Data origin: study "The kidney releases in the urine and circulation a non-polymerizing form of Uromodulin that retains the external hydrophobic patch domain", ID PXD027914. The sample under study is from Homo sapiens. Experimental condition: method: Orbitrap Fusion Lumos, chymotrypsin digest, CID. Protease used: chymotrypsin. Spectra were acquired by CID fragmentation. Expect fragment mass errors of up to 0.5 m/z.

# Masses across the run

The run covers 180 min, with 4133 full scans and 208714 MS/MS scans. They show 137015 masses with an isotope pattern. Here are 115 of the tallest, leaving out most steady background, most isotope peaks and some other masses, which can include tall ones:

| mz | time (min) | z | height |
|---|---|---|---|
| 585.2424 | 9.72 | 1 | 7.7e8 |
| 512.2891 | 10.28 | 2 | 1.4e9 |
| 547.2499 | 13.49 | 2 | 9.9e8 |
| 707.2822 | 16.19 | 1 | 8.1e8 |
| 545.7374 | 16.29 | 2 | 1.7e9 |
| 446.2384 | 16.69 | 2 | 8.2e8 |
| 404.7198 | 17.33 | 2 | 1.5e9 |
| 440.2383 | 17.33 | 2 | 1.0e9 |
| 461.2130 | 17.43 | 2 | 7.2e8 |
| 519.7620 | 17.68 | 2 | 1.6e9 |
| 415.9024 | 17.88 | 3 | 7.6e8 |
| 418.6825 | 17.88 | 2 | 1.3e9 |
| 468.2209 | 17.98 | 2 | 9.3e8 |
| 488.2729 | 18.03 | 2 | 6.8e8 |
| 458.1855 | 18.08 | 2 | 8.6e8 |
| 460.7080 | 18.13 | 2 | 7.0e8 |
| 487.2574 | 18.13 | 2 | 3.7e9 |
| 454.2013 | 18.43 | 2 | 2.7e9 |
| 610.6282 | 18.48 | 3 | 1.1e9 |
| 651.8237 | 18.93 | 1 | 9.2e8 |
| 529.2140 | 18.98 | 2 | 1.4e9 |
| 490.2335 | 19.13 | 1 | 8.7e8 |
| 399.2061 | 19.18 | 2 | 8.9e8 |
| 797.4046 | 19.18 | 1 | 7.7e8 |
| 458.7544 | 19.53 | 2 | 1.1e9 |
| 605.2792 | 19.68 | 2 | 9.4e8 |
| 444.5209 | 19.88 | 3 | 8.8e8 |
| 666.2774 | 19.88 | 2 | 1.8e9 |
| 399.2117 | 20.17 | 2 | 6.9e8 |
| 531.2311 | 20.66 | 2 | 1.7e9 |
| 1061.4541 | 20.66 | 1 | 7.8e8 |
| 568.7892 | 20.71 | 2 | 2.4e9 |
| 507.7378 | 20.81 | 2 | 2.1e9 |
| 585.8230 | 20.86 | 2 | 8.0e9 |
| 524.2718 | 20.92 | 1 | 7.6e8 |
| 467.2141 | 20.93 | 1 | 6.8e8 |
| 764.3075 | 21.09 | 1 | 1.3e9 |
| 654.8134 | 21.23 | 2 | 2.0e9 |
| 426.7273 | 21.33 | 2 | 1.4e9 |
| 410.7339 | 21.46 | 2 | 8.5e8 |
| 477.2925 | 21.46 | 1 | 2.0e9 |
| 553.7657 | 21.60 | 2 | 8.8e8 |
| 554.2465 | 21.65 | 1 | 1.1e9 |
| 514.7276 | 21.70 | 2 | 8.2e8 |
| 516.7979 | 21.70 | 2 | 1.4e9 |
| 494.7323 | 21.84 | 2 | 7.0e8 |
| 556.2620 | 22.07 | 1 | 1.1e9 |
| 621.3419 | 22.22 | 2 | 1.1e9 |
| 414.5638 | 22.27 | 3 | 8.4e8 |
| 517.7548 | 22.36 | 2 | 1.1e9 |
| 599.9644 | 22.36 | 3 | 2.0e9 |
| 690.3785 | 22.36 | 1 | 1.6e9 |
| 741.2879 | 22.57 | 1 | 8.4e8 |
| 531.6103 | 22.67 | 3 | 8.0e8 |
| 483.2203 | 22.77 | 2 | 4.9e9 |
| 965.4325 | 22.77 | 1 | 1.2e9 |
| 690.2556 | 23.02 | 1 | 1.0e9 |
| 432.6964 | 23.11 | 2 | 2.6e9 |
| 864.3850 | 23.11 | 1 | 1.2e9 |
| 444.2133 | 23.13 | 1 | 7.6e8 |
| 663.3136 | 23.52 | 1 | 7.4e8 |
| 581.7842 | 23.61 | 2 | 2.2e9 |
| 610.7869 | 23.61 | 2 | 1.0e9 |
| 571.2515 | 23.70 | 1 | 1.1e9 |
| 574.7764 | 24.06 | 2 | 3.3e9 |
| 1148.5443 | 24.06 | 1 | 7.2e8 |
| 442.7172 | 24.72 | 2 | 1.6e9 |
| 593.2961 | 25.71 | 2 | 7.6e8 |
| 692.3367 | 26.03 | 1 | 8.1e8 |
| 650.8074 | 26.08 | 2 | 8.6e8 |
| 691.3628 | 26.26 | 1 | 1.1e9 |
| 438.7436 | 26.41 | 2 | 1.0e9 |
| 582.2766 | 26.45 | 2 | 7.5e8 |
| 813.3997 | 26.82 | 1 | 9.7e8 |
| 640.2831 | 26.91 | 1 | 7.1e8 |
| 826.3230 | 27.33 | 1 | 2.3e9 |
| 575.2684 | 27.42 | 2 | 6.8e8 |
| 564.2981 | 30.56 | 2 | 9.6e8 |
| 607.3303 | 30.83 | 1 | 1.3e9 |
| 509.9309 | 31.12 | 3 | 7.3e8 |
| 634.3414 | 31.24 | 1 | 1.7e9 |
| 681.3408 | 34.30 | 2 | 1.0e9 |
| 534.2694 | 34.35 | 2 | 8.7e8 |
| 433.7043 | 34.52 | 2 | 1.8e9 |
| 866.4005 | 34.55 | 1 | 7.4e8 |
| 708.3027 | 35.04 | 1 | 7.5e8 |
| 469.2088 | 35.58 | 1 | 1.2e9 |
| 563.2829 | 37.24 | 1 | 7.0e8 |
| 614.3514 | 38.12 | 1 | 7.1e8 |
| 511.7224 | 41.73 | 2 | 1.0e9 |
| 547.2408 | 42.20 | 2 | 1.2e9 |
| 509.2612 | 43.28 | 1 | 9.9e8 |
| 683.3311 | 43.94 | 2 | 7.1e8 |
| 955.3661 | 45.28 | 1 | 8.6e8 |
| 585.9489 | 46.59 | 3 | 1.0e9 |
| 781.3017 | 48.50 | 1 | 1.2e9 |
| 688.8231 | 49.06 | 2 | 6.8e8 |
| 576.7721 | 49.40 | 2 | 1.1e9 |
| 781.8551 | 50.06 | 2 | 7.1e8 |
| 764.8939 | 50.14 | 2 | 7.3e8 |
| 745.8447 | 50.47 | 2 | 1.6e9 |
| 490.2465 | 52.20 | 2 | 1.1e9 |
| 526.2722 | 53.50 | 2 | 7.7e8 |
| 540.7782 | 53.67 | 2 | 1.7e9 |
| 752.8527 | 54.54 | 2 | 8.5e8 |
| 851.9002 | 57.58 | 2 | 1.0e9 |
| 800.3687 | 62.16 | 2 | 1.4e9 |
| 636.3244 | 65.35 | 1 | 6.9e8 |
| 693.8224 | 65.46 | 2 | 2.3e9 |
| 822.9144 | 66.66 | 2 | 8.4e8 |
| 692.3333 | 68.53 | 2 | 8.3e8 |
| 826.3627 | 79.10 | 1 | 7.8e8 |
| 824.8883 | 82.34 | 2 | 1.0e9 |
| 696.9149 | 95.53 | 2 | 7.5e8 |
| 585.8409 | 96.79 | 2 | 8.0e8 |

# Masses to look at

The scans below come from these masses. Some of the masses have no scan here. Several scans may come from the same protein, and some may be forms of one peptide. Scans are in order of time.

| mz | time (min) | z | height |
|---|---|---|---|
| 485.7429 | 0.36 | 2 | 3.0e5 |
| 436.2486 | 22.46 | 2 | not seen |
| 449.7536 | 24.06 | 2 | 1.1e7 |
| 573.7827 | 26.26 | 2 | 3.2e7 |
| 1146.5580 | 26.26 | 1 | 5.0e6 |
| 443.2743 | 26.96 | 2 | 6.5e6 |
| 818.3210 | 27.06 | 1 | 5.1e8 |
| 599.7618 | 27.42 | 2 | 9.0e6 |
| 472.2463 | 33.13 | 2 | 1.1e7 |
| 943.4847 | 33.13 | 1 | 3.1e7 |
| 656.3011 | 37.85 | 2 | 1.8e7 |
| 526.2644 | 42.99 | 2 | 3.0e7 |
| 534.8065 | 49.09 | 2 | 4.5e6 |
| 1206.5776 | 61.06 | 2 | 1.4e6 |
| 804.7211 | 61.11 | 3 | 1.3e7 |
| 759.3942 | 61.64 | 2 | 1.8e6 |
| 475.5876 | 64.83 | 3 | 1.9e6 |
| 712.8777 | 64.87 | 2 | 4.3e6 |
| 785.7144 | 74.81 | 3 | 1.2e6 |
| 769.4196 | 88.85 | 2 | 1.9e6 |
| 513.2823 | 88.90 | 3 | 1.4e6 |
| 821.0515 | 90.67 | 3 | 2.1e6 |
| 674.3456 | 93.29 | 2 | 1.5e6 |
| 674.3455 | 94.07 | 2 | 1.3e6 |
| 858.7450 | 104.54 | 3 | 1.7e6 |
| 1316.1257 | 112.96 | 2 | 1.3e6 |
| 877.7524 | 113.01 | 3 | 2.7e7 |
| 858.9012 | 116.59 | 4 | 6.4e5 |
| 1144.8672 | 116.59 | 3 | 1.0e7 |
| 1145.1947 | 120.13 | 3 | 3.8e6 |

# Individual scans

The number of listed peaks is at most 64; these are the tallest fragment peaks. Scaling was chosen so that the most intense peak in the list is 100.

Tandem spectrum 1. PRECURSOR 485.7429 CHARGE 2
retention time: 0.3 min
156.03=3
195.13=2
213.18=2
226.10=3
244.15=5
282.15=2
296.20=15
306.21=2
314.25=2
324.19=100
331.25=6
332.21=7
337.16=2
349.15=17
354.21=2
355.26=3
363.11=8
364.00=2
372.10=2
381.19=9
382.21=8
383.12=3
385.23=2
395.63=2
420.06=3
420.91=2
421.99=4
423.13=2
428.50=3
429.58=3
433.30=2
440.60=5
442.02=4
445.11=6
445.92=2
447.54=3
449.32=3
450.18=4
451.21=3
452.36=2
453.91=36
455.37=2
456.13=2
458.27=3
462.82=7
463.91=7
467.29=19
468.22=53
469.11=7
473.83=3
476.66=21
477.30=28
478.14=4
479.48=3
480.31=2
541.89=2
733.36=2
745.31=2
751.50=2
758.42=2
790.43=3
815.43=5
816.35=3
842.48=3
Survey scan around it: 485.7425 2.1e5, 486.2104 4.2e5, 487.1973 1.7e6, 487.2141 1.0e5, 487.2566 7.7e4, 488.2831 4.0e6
Putative peptide: KPNM[Oxidation]VTAGH
Posterior probability: 0.50
Other contenders: something unlisted (prob. 0.50)
Interpreted peaks:
prec-H2O++ 476.66
b8+ 815.43
y1+ 156.03
y8+ 842.48
b8+ iso1 816.35
b2+ 226.10
y4+ 385.23

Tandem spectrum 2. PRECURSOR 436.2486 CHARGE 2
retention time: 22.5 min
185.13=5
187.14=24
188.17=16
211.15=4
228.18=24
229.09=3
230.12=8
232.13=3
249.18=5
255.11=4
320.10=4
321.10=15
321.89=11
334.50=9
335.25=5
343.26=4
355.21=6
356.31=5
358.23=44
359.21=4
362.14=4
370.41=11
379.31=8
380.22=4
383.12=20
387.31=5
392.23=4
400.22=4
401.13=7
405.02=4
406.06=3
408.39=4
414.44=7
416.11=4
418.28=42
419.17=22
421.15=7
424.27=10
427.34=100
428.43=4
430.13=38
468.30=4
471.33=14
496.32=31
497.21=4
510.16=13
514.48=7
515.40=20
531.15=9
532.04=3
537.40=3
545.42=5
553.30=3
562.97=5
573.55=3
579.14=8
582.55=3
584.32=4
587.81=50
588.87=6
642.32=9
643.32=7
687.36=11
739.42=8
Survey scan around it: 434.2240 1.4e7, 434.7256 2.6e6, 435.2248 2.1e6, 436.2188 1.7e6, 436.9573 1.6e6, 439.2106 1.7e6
Putative peptide: EGTLLKPN
Posterior probability: 0.99
Interpreted peaks:
prec-H2O++ 427.34
y3+ 358.23
b5-H2O+ 496.32
b2+ 187.14
b4-H2O+ 383.12
y4+ 471.33
b7++ 370.41
b6+ 642.32
y2+ 230.12
b7+ 739.42
b4+ 401.13
y5+ 584.32
b5-H2O+ iso1 497.21
y3+ iso1 359.21

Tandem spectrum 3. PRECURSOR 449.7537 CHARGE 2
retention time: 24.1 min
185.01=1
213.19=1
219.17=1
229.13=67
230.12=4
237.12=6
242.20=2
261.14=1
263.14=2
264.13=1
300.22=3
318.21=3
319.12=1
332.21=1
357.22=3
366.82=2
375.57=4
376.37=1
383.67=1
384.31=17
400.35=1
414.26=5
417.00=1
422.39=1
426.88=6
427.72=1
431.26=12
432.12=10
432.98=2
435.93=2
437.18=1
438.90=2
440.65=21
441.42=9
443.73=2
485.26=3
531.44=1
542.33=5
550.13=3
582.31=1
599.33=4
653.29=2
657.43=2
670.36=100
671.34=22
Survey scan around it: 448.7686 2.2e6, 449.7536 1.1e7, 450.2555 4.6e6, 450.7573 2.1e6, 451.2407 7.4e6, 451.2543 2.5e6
Putative peptide: KLDQGGAPL
Posterior probability: 0.99
Interpreted peaks:
b7+ 670.36
y2+ 229.13
b7+ iso1 671.34
prec-H2O++ 440.65
b8++ 384.31
y5+ 414.26
b6+ 599.33
y3+ 300.22
b4+ 485.26
y7+ 657.43

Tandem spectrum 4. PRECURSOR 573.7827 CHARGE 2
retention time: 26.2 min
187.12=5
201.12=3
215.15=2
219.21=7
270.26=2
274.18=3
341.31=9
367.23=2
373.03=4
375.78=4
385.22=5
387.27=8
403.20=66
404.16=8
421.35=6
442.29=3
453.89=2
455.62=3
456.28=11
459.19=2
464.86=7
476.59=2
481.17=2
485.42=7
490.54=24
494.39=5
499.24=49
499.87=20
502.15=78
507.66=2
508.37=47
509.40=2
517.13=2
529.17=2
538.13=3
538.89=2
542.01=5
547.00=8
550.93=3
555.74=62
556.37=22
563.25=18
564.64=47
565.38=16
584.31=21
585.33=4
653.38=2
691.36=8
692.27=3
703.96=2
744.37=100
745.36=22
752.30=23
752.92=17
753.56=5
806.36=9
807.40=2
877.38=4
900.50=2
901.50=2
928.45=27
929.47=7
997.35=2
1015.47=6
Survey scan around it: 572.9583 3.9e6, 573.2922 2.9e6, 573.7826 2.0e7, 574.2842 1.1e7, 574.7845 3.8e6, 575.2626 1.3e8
Putative peptide: RIADQC[Carbamidomethyl]PSSL
Posterior probability: 0.99
Interpreted peaks:
b6+ 744.37
y4+ 403.20
prec-H2O++ 564.64
b9++ 508.37
b8+ 928.45
b6+ iso1 745.36
a5+ 556.37
b5+ 584.31
y5+ 563.25
b4+ 456.28
b3+ 341.31
y7+ 806.36
y4+ iso1 404.16
y6+ 691.36
y2+ 219.21
b8+ iso1 929.47
b9+ 1015.47
y4-H2O+ 385.22
y8+ 877.38
b5+ iso1 585.33
y6+ iso1 692.27
y2-H2O+ 201.12
y7+ iso1 807.40
b2+ 270.26

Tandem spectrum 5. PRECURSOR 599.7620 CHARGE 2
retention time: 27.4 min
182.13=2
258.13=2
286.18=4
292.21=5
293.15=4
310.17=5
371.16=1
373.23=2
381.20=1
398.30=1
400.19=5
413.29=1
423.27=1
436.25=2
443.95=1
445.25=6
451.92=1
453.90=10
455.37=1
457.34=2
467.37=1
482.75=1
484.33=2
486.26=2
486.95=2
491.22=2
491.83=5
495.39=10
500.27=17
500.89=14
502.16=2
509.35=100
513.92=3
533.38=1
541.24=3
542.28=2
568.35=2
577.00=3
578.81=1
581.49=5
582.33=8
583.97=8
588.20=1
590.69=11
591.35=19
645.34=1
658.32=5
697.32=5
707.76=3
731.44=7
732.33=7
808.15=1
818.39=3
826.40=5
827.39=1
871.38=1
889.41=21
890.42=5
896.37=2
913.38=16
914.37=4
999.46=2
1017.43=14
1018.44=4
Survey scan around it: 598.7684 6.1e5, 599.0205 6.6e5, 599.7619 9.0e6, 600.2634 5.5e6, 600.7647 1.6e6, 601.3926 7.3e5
Putative peptide: DGLSERC[Carbamidomethyl]AQY
Posterior probability: 0.99
Interpreted peaks:
b9++ 509.35
b8+ 889.41
b9-H2O++ 500.27
y7+ 913.38
b9+ 1017.43
prec-H2O++ 590.69
b8++ 445.25
y5+ 697.32
b6+ 658.32
y6+ 826.40
y2-H2O+ 292.21
b8+ iso1 890.42
y2+ 310.17
b9+ iso1 1018.44
b3+ 286.18
y7+ iso1 914.37
b7+ 818.39
y4+ 541.24
y8++ 513.92
y7-NH3+ 896.37
b4+ 373.23
a3+ 258.13
y1+ 182.13
y6+ iso1 827.39
y3+ 381.20

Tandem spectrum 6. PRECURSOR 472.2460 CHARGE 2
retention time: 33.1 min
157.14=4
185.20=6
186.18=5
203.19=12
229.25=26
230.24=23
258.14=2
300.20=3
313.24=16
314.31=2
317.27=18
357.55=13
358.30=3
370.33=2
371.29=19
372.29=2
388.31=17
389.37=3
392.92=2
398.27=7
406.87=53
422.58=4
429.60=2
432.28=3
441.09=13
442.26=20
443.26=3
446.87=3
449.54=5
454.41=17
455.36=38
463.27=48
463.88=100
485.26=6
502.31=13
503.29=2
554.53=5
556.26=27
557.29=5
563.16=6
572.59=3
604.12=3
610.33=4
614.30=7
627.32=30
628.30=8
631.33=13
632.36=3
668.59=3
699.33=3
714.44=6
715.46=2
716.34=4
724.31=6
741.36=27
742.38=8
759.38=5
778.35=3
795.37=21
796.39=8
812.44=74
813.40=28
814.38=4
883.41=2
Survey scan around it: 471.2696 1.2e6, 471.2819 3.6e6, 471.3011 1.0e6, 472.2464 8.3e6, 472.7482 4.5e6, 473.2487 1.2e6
Putative peptide: AIQENANAL
Posterior probability: 0.99
Interpreted peaks:
b8+ 812.44
prec-H2O++ 463.27
b6+ 627.32
b8+ iso1 813.40
b5+ 556.26
b7+ 741.36
b8-NH3+ 795.37
b4+ 442.26
y3+ 317.27
y4+ 388.31
b3+ 313.24
y5+ 502.31
y6+ 631.33
y2+ 203.19
b8-NH3+ iso1 796.39
b6+ iso1 628.30
y6-NH3+ 614.30
b7-NH3+ 724.31
y5-NH3+ 485.26
b5+ iso1 557.29
y7+ 759.38
b6-NH3+ 610.33
a2+ 157.14
y3-NH3+ 300.20
b4+ iso1 443.26
y6+ iso1 632.36
y4+ iso1 389.37
y5+ iso1 503.29

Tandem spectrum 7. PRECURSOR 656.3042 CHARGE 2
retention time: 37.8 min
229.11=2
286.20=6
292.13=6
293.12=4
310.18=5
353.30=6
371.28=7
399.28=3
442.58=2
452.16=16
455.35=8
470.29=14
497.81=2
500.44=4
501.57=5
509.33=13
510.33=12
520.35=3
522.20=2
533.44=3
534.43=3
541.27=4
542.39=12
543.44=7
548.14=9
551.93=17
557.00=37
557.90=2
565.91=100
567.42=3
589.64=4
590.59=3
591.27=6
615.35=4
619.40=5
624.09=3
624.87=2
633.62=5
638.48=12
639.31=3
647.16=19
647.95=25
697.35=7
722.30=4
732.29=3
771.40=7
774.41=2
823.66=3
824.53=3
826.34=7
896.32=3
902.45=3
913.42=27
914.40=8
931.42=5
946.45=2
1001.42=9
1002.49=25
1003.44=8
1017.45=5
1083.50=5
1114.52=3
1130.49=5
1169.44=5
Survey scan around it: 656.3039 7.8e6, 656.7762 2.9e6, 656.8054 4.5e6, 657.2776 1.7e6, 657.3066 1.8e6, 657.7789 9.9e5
Relative to scan 5, the neutral mass is about 113.08 Da heavier. Shared peaks include that scan's y2+, y4+, y5+, y6+ and y7+. Moved by the same mass: that scan's b3+ to 399.28 (b4+ here), b6+ to 771.40 (b7+ here), b7+ to 931.42 (b8+ here), b8+ to 1002.49 (b9+ here), b9+ to 1130.49 (b10+ here).
Putative peptide: LDGLSERC[Carbamidomethyl]AQY
Posterior probability: 0.99
Interpreted peaks:
b10++ 565.91
b10-H2O++ 557.00
y7+ 913.42
b9+ 1002.49
prec-H2O++ 647.16
y9++ 542.39
b9+ iso1 1003.44
y5+ 697.35
a4+ 371.28
y6+ 826.34
b7+ 771.40
y2-H2O+ 292.13
b3+ 286.20
y9+ 1083.50
b8+ 931.42
b10+ 1130.49
y2+ 310.18
y4+ 541.27
b6+ 615.35
b4+ 399.28
y7-NH3+ 896.32
b2+ 229.11

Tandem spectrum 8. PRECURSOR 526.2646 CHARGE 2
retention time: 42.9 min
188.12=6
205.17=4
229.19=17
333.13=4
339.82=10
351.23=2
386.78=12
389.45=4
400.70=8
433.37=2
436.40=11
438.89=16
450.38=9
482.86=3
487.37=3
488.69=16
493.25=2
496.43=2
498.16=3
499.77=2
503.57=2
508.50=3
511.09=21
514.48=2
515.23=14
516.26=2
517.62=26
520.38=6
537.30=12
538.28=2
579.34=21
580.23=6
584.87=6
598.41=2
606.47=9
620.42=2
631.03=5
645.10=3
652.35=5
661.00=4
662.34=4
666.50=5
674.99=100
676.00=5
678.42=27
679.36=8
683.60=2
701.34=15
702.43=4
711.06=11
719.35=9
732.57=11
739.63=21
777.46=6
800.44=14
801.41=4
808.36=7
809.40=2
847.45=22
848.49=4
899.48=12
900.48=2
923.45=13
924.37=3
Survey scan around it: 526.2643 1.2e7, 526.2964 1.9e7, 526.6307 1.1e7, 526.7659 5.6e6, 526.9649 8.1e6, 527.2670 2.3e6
Putative peptide: KDGVDFGKW
Posterior probability: 0.99
Interpreted peaks:
b8+ 847.45
b7-H2O+ 701.34
b5+ 515.23
y8+ 923.45
y4+ 537.30
b7+ 719.35
y7+ 808.36
y1-NH3+ 188.12
y5+ 652.35
y2+ 333.13
y1+ 205.17
b8+ iso1 848.49
b6+ 662.34
y8+ iso1 924.37
b5-NH3+ 498.16
b5+ iso1 516.26
y7+ iso1 809.40
y4+ iso1 538.28

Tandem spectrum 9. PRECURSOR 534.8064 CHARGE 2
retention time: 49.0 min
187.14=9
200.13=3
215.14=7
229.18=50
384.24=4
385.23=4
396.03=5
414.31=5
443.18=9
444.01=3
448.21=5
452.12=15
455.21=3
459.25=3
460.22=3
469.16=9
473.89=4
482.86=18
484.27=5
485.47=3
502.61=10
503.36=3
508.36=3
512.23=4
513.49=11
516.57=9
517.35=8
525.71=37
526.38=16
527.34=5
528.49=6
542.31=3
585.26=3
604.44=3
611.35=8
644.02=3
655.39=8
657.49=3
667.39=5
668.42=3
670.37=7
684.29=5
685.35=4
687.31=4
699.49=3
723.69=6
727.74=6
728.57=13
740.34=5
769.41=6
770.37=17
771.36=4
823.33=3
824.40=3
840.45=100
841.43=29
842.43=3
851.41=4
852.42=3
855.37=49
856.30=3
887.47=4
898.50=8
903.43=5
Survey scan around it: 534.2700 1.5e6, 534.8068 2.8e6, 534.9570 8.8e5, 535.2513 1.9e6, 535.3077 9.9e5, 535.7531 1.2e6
Against scan 3, the neutral mass is about 170.11 Da heavier. The peaks in common include scan 3's y2+ and y5+. Moved by the same mass, divided by the ion's charge: that scan's b4+ to 655.39 (b6+ here), b6+ to 769.41 (b8+ here), b7+ to 840.45 (b9+ here), b8++ to 469.16 (b10++ here).
Putative peptide: GIKLDQGGAPL
Posterior probability: 0.99
Interpreted peaks:
b9+ 840.45
y2+ 229.18
prec-H2O++ 525.71
b9+ iso1 841.43
y8+ 770.37
b10++ 469.16
b6+ 655.39
y9+ 898.50
b8+ 769.41
y5+ 414.31
b5+ 527.34
a4+ 384.24
y8+ iso1 771.36
y6+ 542.31

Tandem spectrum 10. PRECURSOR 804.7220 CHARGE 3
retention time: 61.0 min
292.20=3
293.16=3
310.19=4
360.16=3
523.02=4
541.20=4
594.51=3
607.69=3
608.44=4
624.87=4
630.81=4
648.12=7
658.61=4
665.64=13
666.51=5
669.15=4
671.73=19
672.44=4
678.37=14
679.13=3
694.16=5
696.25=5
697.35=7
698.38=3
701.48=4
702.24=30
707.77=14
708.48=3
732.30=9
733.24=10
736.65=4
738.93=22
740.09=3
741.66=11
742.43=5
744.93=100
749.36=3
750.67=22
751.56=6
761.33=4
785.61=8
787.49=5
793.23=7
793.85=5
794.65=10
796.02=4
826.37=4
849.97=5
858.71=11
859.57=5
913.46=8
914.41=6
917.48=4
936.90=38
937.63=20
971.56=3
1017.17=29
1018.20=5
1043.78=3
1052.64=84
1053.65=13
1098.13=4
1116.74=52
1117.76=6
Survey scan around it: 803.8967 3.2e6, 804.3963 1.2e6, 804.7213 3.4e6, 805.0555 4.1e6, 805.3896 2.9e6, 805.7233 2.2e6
Compared with scan 7, the neutral mass is about 1100.55 Da heavier. The peaks in common include scan 7's y2+, y4+, y5+, y6+ and y7+.
Putative peptide: AGTNKETTIQGLDGLSERC[Carbamidomethyl]AQY
Posterior probability: 0.90
Interpreted peaks:
b18++ 936.90
b7+ 702.24
b15++ 750.67
b19+++ 678.37
b13++ 665.64
b15-H2O++ 741.66
b17++ 858.71
y7+ 913.46
y5+ 697.35
y6+ 826.37
y2+ 310.19
y4+ 541.20
y5+ iso1 698.38

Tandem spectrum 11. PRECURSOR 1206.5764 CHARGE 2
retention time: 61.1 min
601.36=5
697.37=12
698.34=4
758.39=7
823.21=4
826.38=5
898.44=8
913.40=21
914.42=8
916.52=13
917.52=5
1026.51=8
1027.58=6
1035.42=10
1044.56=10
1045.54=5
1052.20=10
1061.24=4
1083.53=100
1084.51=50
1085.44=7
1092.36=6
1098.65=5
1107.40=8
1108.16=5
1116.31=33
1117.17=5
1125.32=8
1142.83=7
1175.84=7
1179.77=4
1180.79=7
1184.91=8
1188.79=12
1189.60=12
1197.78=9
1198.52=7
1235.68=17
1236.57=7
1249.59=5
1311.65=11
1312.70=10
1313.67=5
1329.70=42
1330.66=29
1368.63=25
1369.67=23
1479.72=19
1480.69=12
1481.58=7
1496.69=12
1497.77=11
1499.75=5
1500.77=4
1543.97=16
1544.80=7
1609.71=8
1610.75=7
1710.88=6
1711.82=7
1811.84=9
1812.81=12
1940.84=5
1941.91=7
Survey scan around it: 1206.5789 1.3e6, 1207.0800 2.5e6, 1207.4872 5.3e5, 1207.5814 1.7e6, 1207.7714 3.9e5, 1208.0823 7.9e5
Same neutral mass as scan 10, at another charge and at about the same time. Recurring here: scan 10's y5+, y6+ and y7+.
Putative peptide: AGTNKETTIQGLDGLSERC[Carbamidomethyl]AQY
Posterior probability: 0.99
Interpreted peaks:
y9+ 1083.53
y9+ iso1 1084.51
b13+ 1329.70
b21++ 1116.31
b13+ iso1 1330.66
y12+ 1368.63
y7+ 913.40
y13-NH3+ 1479.72
b9+ 916.52
y13+ 1496.69
y13-NH3+ iso1 1480.69
y16+ iso1 1812.81
y5+ 697.37
y11+ 1311.65
y13+ iso1 1497.77
y18++ 1035.42
b10+ 1044.56
b20++ 1052.20
y16+ 1811.84
prec-H2O++ 1197.78
b9-H2O+ 898.44
y14+ 1609.71
y8+ or b10-H2O+ 1026.51
y7+ iso1 914.42
y10+ 1198.52
y15+ iso1 1711.82
y17+ iso1 1941.91
y14+ iso1 1610.75
y15+ 1710.88
y17+ 1940.84
b9+ iso1 917.52
y6+ 826.38
b15+ 1499.75
b10+ iso1 1045.54
b6+ 601.36
b15+ iso1 1500.77
y5+ iso1 698.34

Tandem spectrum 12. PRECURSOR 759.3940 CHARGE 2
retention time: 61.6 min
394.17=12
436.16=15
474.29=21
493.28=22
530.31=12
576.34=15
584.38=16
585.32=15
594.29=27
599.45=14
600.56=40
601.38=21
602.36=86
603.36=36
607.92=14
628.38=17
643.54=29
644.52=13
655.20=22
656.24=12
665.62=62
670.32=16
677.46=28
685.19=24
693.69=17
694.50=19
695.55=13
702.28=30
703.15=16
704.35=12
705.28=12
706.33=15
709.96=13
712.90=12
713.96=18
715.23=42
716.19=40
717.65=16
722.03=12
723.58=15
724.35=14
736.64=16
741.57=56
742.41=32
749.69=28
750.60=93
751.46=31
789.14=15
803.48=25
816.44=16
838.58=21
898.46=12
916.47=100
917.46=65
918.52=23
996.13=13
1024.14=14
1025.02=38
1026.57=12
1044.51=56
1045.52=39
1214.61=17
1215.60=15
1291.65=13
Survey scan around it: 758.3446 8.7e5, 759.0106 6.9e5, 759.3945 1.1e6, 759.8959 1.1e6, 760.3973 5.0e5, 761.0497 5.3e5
Compared with scan 11, the neutral mass is about 894.36 Da lighter. Shared peaks include that scan's b9+ and b10+. Shifted by that mass: that scan's y12+ to 474.29 (y5+ here), y13+ to 602.36 (y6+ here), y14+ to 715.23 (y7+ here), y15+ to 816.44 (y8+ here), y16+ to 917.46 (y9+ here).
Putative peptide: AGTNKETTIQGLDGL
Posterior probability: 0.99
Interpreted peaks:
b9+ 916.47
prec-H2O++ 750.60
y6+ 602.36
y9+ 917.46
b13++ 665.62
b10+ 1044.51
y7+ 715.23
b10+ iso1 1045.52
y6+ iso1 603.36
b7+ 702.28
b8+ 803.48
y9+ iso1 918.52
y5+ 474.29
b12+ 1214.61
y6-H2O+ or b6-NH3+ 584.38
y8+ 816.44
b7+ iso1 703.15
b12+ iso1 1215.60
b9-H2O+ 898.46
b10-H2O+ 1026.57

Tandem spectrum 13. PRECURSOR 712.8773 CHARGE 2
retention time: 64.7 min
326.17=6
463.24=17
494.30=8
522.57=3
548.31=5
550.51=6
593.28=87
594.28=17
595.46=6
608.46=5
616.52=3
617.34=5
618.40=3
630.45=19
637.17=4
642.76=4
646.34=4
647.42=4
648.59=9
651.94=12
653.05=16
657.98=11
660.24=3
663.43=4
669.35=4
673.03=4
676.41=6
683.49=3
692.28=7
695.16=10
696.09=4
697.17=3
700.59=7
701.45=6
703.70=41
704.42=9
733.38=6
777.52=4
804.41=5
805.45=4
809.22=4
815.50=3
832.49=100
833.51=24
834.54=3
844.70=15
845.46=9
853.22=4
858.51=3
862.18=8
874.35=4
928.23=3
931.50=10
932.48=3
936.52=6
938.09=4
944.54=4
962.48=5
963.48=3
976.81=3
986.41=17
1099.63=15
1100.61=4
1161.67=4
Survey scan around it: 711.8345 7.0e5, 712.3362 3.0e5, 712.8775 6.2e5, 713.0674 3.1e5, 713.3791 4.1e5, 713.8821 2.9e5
Putative peptide: HRTVPAAVPGIC[Carbamidomethyl]F
Posterior probability: 0.99
Interpreted peaks:
b8+ 832.49
y5+ 593.28
prec-H2O++ 703.70
b8+ iso1 833.51
b12++ 630.45
y5+ iso1 594.28
b10+ 986.41
b11+ 1099.63
y9+ 931.50
b4+ 494.30
y6+ 692.28
b7+ 733.38
y2+ 326.17
b11+ iso1 1100.61
b8-NH3+ 815.50
y9+ iso1 932.48

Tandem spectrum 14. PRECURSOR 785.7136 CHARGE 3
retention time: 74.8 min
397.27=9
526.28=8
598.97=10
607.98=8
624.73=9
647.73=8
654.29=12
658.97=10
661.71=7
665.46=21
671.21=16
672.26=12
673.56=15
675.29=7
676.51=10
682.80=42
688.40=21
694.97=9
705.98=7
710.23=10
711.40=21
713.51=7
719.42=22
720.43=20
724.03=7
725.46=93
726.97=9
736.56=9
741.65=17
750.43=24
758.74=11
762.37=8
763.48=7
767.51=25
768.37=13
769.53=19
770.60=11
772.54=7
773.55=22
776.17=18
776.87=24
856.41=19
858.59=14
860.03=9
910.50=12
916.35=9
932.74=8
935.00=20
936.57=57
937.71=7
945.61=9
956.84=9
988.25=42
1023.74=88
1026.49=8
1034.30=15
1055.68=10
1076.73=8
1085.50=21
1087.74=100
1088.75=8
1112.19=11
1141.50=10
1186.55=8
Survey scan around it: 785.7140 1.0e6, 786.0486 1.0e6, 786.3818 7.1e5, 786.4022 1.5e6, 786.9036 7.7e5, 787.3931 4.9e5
Against scan 11, this peptide measures about 57.02 Da lighter. Shared peaks include scan 11's b9+. Shifted by that mass, divided by the ion's charge: scan 11's b20++ to 1023.74, b21++ to 1087.74, y6+ to 769.53, y7+ to 856.41, y9+ to 1026.49.
Putative peptide: AGTNKETTIQGLDGLSERCAQY
Posterior probability: 0.99
Interpreted peaks:
b21++ 1087.74
b21+++ 725.46
b20++ 1023.74
b18++ 936.57
b19++ 988.25
b20+++ 682.80
b15++ 750.43
y14++ 776.87
b13++ 665.46
y7+ 856.41
y6+ 769.53
b17++ 858.59
y6+ iso1 770.60
y10+ 1141.50
b9+ 916.35
b12++ 607.98
y9+ 1026.49
y21+++ 762.37

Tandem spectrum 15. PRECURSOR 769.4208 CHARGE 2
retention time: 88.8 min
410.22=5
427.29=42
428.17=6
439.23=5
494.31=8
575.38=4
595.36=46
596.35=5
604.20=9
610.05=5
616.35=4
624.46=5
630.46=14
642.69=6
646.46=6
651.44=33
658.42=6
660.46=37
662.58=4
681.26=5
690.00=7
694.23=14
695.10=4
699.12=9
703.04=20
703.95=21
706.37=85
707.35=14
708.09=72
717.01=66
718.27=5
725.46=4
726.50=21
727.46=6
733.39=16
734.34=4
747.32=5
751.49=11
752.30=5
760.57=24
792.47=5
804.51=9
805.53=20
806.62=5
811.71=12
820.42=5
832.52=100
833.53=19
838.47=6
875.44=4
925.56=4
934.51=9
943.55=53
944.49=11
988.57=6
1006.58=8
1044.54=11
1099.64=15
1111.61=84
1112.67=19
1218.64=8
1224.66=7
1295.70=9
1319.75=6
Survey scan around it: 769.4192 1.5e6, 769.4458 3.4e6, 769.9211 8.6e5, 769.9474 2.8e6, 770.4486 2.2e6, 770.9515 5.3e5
Compared with scan 13, this peptide measures about 113.09 Da heavier. The peaks in common include that scan's b4+, b7+, b8+, b11+ and b12++. Moved by the same mass: scan 13's y2+ to 439.23 (y3+ here), y5+ to 706.37 (y6+ here), y6+ to 805.53 (y7+ here), y9+ to 1044.54 (y10+ here).
Putative peptide: HRTVPAAVPGIC[Carbamidomethyl]FL
Posterior probability: 0.99
Interpreted peaks:
b8+ 832.52
y6+ 706.37
prec-H2O++ 760.57
b13++ 703.95
y7+ 805.53
b8+ iso1 833.53
b7+ 733.39
b11+ 1099.64
y6+ iso1 707.35
b12++ 630.46
y10+ 1044.54
a8+ 804.51
b4+ 494.31
y3+ 439.23
y7+ iso1 806.62
b7+ iso1 734.34

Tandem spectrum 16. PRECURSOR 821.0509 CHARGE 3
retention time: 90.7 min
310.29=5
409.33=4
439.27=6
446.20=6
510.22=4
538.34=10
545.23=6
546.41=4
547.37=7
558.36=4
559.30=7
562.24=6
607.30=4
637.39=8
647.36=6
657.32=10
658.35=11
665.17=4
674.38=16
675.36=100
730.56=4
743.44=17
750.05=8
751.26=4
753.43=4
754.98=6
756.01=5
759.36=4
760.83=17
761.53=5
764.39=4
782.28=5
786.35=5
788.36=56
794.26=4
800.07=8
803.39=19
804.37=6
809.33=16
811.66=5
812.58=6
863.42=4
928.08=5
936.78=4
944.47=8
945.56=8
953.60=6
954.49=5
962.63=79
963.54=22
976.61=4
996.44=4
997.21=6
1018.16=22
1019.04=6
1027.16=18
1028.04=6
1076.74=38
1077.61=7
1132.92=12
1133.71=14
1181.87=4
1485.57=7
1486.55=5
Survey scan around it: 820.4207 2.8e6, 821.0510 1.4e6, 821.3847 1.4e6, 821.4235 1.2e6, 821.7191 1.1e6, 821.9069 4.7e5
Putative peptide: VPIVEPEVIPDGDHDLEHC[Carbamidomethyl]QY
Posterior probability: 0.99
Interpreted peaks:
y16++ 962.63
y20+++ 788.36
b19++ or y18++ 1076.74
y17-H2O++ 1018.16
y17++ 1027.16
b20+++ 760.83
y12++ 743.44
y19++ 1132.92
b5+ 538.34
y10++ 637.39
y13++ 800.07
y12+ 1485.57
y12+ iso1 1486.55
b17++ 928.08
b9+ 976.61
b18++ 996.44
b7+ 764.39
y4+ 607.30
b4+ 409.33

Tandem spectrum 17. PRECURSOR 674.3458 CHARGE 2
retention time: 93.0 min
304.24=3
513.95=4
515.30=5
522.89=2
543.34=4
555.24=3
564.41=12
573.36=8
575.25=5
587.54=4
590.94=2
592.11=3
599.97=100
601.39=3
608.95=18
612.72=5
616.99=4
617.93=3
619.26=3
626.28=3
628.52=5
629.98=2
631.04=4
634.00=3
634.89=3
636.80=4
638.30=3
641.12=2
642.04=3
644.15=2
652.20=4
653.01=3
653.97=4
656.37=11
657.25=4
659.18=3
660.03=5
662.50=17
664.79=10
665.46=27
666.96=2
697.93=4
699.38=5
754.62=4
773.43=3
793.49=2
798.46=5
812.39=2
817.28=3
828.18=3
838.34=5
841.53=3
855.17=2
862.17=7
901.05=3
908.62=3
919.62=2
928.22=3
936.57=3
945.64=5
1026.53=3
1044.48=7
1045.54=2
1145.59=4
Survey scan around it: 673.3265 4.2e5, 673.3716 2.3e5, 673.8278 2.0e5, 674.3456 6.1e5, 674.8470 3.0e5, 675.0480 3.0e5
Putative peptide: TPEQVAM[Oxidation]ATVTAL
Posterior probability: 0.99
Interpreted peaks:
prec-H2O++ 665.46
b10+ 1044.48
y6+ 575.25
b11+ 1145.59
b6+ 626.28
b7+ 773.43
y3+ 304.24
b5+ 555.24
b10-H2O+ 1026.53
y8+ 793.49
b10+ iso1 1045.54

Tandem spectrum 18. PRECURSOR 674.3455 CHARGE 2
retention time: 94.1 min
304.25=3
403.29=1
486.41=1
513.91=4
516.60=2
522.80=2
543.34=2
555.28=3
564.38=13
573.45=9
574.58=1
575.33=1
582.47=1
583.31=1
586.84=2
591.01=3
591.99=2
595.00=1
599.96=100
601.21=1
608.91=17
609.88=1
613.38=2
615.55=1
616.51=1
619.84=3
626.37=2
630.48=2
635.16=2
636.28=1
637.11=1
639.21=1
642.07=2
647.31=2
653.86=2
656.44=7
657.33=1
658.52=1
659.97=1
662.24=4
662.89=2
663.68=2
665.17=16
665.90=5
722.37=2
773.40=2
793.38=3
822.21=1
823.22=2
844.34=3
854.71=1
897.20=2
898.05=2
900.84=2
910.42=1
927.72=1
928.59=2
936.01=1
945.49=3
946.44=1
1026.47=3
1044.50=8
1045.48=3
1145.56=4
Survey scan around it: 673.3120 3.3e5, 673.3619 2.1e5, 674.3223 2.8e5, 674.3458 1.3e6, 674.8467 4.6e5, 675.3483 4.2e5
The same precursor as scan 17. Recurring here: that scan's b5+, b7+, b10+, b11+, y3+ and y8+.
Putative peptide: TPEQVAM[Oxidation]ATVTAL
Posterior probability: 0.99
Interpreted peaks:
prec-H2O++ 665.17
b10+ 1044.50
b11+ 1145.56
b9+ 945.49
y3+ 304.25
b10+ iso1 1045.48
b10-H2O+ 1026.47
y8+ 793.38
b5+ 555.28
b8+ 844.34
b7+ 773.40
b9+ iso1 946.44

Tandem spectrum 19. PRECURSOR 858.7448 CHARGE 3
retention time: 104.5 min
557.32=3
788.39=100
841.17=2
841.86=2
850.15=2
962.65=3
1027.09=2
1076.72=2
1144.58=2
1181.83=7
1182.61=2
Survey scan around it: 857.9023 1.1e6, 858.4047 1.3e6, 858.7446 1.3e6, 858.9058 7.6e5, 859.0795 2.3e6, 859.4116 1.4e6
Putative peptide: LVPIVEPEVIPDGDHDLEHC[Carbamidomethyl]QY
Posterior probability: 0.60
Other contenders: something unlisted (prob. 0.40)
Interpreted peaks:
y20+++ 788.39
y20++ 1181.83
y16++ 962.65
y18++ 1076.72

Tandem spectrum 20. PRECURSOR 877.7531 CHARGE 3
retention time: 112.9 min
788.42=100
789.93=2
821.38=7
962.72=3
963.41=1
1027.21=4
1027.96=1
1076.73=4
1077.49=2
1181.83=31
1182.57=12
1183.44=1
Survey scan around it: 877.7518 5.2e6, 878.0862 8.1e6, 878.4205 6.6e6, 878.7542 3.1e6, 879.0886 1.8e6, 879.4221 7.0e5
Against scan 16, this peptide measures about 170.11 Da heavier. Recurring here: that scan's y16++, y17++ and y20+++.
Putative peptide: GLVPIVEPEVIPDGDHDLEHC[Carbamidomethyl]QY
Posterior probability: 0.60
Other contenders: something unlisted (prob. 0.40)
Interpreted peaks:
y20+++ 788.42
y20++ 1181.83
y21+++ 821.38
y18++ 1076.73
y17++ 1027.21
y16++ 962.72

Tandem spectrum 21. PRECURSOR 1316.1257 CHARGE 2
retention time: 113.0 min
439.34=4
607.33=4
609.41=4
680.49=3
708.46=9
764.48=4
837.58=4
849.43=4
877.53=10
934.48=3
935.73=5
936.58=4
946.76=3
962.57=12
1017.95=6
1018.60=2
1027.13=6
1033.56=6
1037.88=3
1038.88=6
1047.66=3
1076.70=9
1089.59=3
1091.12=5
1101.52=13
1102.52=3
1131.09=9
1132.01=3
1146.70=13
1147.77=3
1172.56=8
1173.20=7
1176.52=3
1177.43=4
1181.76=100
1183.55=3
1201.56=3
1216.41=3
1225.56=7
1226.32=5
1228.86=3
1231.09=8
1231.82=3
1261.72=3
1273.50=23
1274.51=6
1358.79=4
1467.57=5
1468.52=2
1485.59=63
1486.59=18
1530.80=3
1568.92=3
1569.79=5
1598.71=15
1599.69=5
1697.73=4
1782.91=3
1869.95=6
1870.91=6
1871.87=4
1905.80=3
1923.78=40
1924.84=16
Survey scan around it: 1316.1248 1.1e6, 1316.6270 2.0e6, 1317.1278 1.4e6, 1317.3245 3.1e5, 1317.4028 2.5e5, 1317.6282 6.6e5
Against scan 16, the neutral mass is about 170.11 Da heavier. Shared peaks include that scan's y4+, y12+, y16++ and y17++. Moved by the same mass: that scan's b5+ to 708.46 (b7+ here), b7+ to 934.48 (b9+ here), b9+ to 1146.70 (b11+ here).
Putative peptide: GLVPIVEPEVIPDGDHDLEHC[Carbamidomethyl]QY
Posterior probability: 0.99
Interpreted peaks:
y20++ 1181.76
y12+ 1485.59
y16+ 1923.78
y10+ 1273.50
y12+ iso1 1486.59
y16+ iso1 1924.84
y13+ 1598.71
b11+ 1146.70
y8+ 1101.52
y16++ 962.57
y18++ 1076.70
b7+ 708.46
y20-H2O++ 1172.56
y21++ 1231.09
y10+ iso1 1274.51
y17-H2O++ 1017.95
y17++ 1027.13
b10+ 1033.56
y12-H2O+ 1467.57
y13+ iso1 1599.69
b13+ 1358.79
y4+ 607.33
y14+ 1697.73
b11+ iso1 1147.77
y16-H2O+ 1905.80
y9+ 1216.41
y8+ iso1 1102.52
b15+ 1530.80
b17+ 1782.91
b9+ 934.48
a7+ 680.49

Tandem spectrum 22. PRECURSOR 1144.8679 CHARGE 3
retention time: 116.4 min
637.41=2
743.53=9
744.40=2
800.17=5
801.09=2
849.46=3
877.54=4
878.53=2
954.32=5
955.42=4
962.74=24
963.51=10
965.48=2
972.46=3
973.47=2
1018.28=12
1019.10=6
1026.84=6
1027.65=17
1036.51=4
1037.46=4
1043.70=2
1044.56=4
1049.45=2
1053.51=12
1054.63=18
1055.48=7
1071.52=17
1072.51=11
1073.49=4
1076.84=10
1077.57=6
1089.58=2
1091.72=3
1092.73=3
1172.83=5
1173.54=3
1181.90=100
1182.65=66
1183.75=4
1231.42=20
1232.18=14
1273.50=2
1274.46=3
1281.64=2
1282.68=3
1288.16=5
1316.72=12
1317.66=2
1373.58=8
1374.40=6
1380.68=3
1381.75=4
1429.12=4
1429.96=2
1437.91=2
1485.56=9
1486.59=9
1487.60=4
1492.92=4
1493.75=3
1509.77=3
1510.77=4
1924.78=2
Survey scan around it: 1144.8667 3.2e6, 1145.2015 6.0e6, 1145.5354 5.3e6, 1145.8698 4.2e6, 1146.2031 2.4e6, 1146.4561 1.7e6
Against scan 21, the neutral mass is about 801.35 Da heavier. The peaks in common include scan 21's y10+, y12+, y16++, y17++, y18++, y20++ and y21++. Shifted by that mass: scan 21's b7+ to 1509.77 (b14+ here).
Putative peptide: ASIC[Carbamidomethyl]QQNGLVPIVEPEVIPDGDHDLEHC[Carbamidomethyl]QY
Posterior probability: 0.90
Interpreted peaks:
y20++ 1181.90
y16++ 962.74
y21++ 1231.42
y27+++ or b10-NH3+ 1054.63
b10+ 1071.52
y17-H2O++ or y17-NH3++ 1018.28
b10-H2O+ 1053.51
b10+ iso1 1072.51
y18++ 1076.84
y12++ 743.53
y12+ iso1 1486.59
y12+ 1485.56
y17++ 1026.84
b14+ iso1 1510.77
b13+ 1380.68
b14+ 1509.77
b9+ 972.46
y10+ 1273.50
b12+ 1281.64
b18-H2O++ 965.48
b9+ iso1 973.47

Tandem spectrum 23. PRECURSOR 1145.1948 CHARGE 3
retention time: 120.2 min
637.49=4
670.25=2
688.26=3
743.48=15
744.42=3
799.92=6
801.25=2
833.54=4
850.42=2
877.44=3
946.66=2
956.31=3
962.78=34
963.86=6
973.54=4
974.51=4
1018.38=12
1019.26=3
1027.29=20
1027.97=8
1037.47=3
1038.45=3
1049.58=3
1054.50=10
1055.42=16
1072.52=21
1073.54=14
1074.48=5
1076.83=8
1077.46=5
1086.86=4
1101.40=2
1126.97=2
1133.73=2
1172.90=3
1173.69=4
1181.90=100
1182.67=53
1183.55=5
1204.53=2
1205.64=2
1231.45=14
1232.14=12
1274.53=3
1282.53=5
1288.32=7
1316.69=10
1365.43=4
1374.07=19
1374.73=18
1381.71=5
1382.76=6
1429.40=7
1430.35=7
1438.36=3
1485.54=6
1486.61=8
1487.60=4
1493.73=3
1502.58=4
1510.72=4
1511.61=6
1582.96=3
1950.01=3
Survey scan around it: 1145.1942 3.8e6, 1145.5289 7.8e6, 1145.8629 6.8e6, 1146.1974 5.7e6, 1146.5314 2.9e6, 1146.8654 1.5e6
Against scan 22, the neutral mass is about 0.98 Da heavier. The peaks in common include that scan's y12+, y12++, y16++, y17++, y20++ and y21++.
Putative peptide: ASIC[Carbamidomethyl]QQN[Deamidated]GLVPIVEPEVIPDGDHDLEHC[Carbamidomethyl]QY
Posterior probability: 0.55
Other contenders: something unlisted (prob. 0.45)
Interpreted peaks:
y20++ 1181.90
y16++ 962.78
b10+ 1072.52
y17++ 1027.29
y24++ 1374.07
b10-NH3+ 1055.42
y12++ 743.48
b10+ iso1 1073.54
y21++ 1231.45
y17-NH3++ or y17-H2O++ 1018.38
b10-H2O+ 1054.50
y12+ 1485.54
y13++ 799.92
b13+ 1381.71
b12+ 1282.53
y10++ 637.49
b9+ 973.54
b14+ 1510.72
b6+ 688.26
b14-NH3+ 1493.73
b6-H2O+ 670.25
y8+ 1101.40

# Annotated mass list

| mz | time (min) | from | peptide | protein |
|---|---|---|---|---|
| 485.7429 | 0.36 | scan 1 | KPNM[Oxidation]VTAGH (uncertain) | ALDOB, if the peptide is right |
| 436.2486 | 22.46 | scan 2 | EGTLLKPN | ALDOB (or a close relative) |
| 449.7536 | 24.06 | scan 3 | KLDQGGAPL | ALDOB |
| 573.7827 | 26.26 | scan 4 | RIADQC[Carbamidomethyl]PSSL | ALDOB |
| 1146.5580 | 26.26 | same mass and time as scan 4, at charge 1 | RIADQC[Carbamidomethyl]PSSL | ALDOB |
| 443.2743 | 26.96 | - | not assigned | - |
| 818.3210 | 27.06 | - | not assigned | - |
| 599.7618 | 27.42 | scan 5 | DGLSERC[Carbamidomethyl]AQY | ALDOB (or a close relative) |
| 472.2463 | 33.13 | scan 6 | AIQENANAL | ALDOB |
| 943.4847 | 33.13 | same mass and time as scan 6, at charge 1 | AIQENANAL | ALDOB |
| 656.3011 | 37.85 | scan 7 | LDGLSERC[Carbamidomethyl]AQY | ALDOB (or a close relative) |
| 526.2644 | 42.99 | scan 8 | KDGVDFGKW | ALDOB |
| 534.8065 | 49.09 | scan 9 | GIKLDQGGAPL | ALDOB |
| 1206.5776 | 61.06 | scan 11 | AGTNKETTIQGLDGLSERC[Carbamidomethyl]AQY | ALDOB |
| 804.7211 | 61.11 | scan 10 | AGTNKETTIQGLDGLSERC[Carbamidomethyl]AQY | ALDOB |
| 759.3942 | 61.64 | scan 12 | AGTNKETTIQGLDGL | ALDOB |
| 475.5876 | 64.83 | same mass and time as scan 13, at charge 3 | HRTVPAAVPGIC[Carbamidomethyl]F | ALDOB |
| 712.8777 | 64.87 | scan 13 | HRTVPAAVPGIC[Carbamidomethyl]F | ALDOB |
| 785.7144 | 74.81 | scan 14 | AGTNKETTIQGLDGLSERCAQY | ALDOB |
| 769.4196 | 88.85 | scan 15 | HRTVPAAVPGIC[Carbamidomethyl]FL | ALDOB |
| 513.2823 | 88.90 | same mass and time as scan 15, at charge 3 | HRTVPAAVPGIC[Carbamidomethyl]FL | ALDOB |
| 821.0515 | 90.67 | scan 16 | VPIVEPEVIPDGDHDLEHC[Carbamidomethyl]QY | ALDOB |
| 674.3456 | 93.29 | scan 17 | TPEQVAM[Oxidation]ATVTAL | ALDOB |
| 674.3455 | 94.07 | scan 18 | TPEQVAM[Oxidation]ATVTAL | ALDOB |
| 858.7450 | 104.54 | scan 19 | LVPIVEPEVIPDGDHDLEHC[Carbamidomethyl]QY (uncertain) | ALDOB, if the peptide is right |
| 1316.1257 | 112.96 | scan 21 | GLVPIVEPEVIPDGDHDLEHC[Carbamidomethyl]QY | ALDOB |
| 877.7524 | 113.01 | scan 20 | GLVPIVEPEVIPDGDHDLEHC[Carbamidomethyl]QY (uncertain) | ALDOB, if the peptide is right |
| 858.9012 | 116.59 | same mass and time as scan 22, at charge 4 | ASIC[Carbamidomethyl]QQNGLVPIVEPEVIPDGDHDLEHC[Carbamidomethyl]QY | ALDOB |
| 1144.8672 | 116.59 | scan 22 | ASIC[Carbamidomethyl]QQNGLVPIVEPEVIPDGDHDLEHC[Carbamidomethyl]QY | ALDOB |
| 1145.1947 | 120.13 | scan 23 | ASIC[Carbamidomethyl]QQN[Deamidated]GLVPIVEPEVIPDGDHDLEHC[Carbamidomethyl]QY (uncertain) | ALDOB, if the peptide is right |

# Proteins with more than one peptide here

- Scans 2, 3, 4, 5, 6, 7, 8, 9, 10, 11, 12, 13, 14, 15, 16, 17, 18, 21 and 22: 16 peptides of Fructose-bisphosphate aldolase B (ALDOB, P05062). These scans cover residues 106-138, 140-148, 153-171, 175-204, 225-232 and 245-271 of its 364 residues. 3 of the peptides could also come from a close relative. Scans 1, 19, 20 and 23 may belong here too.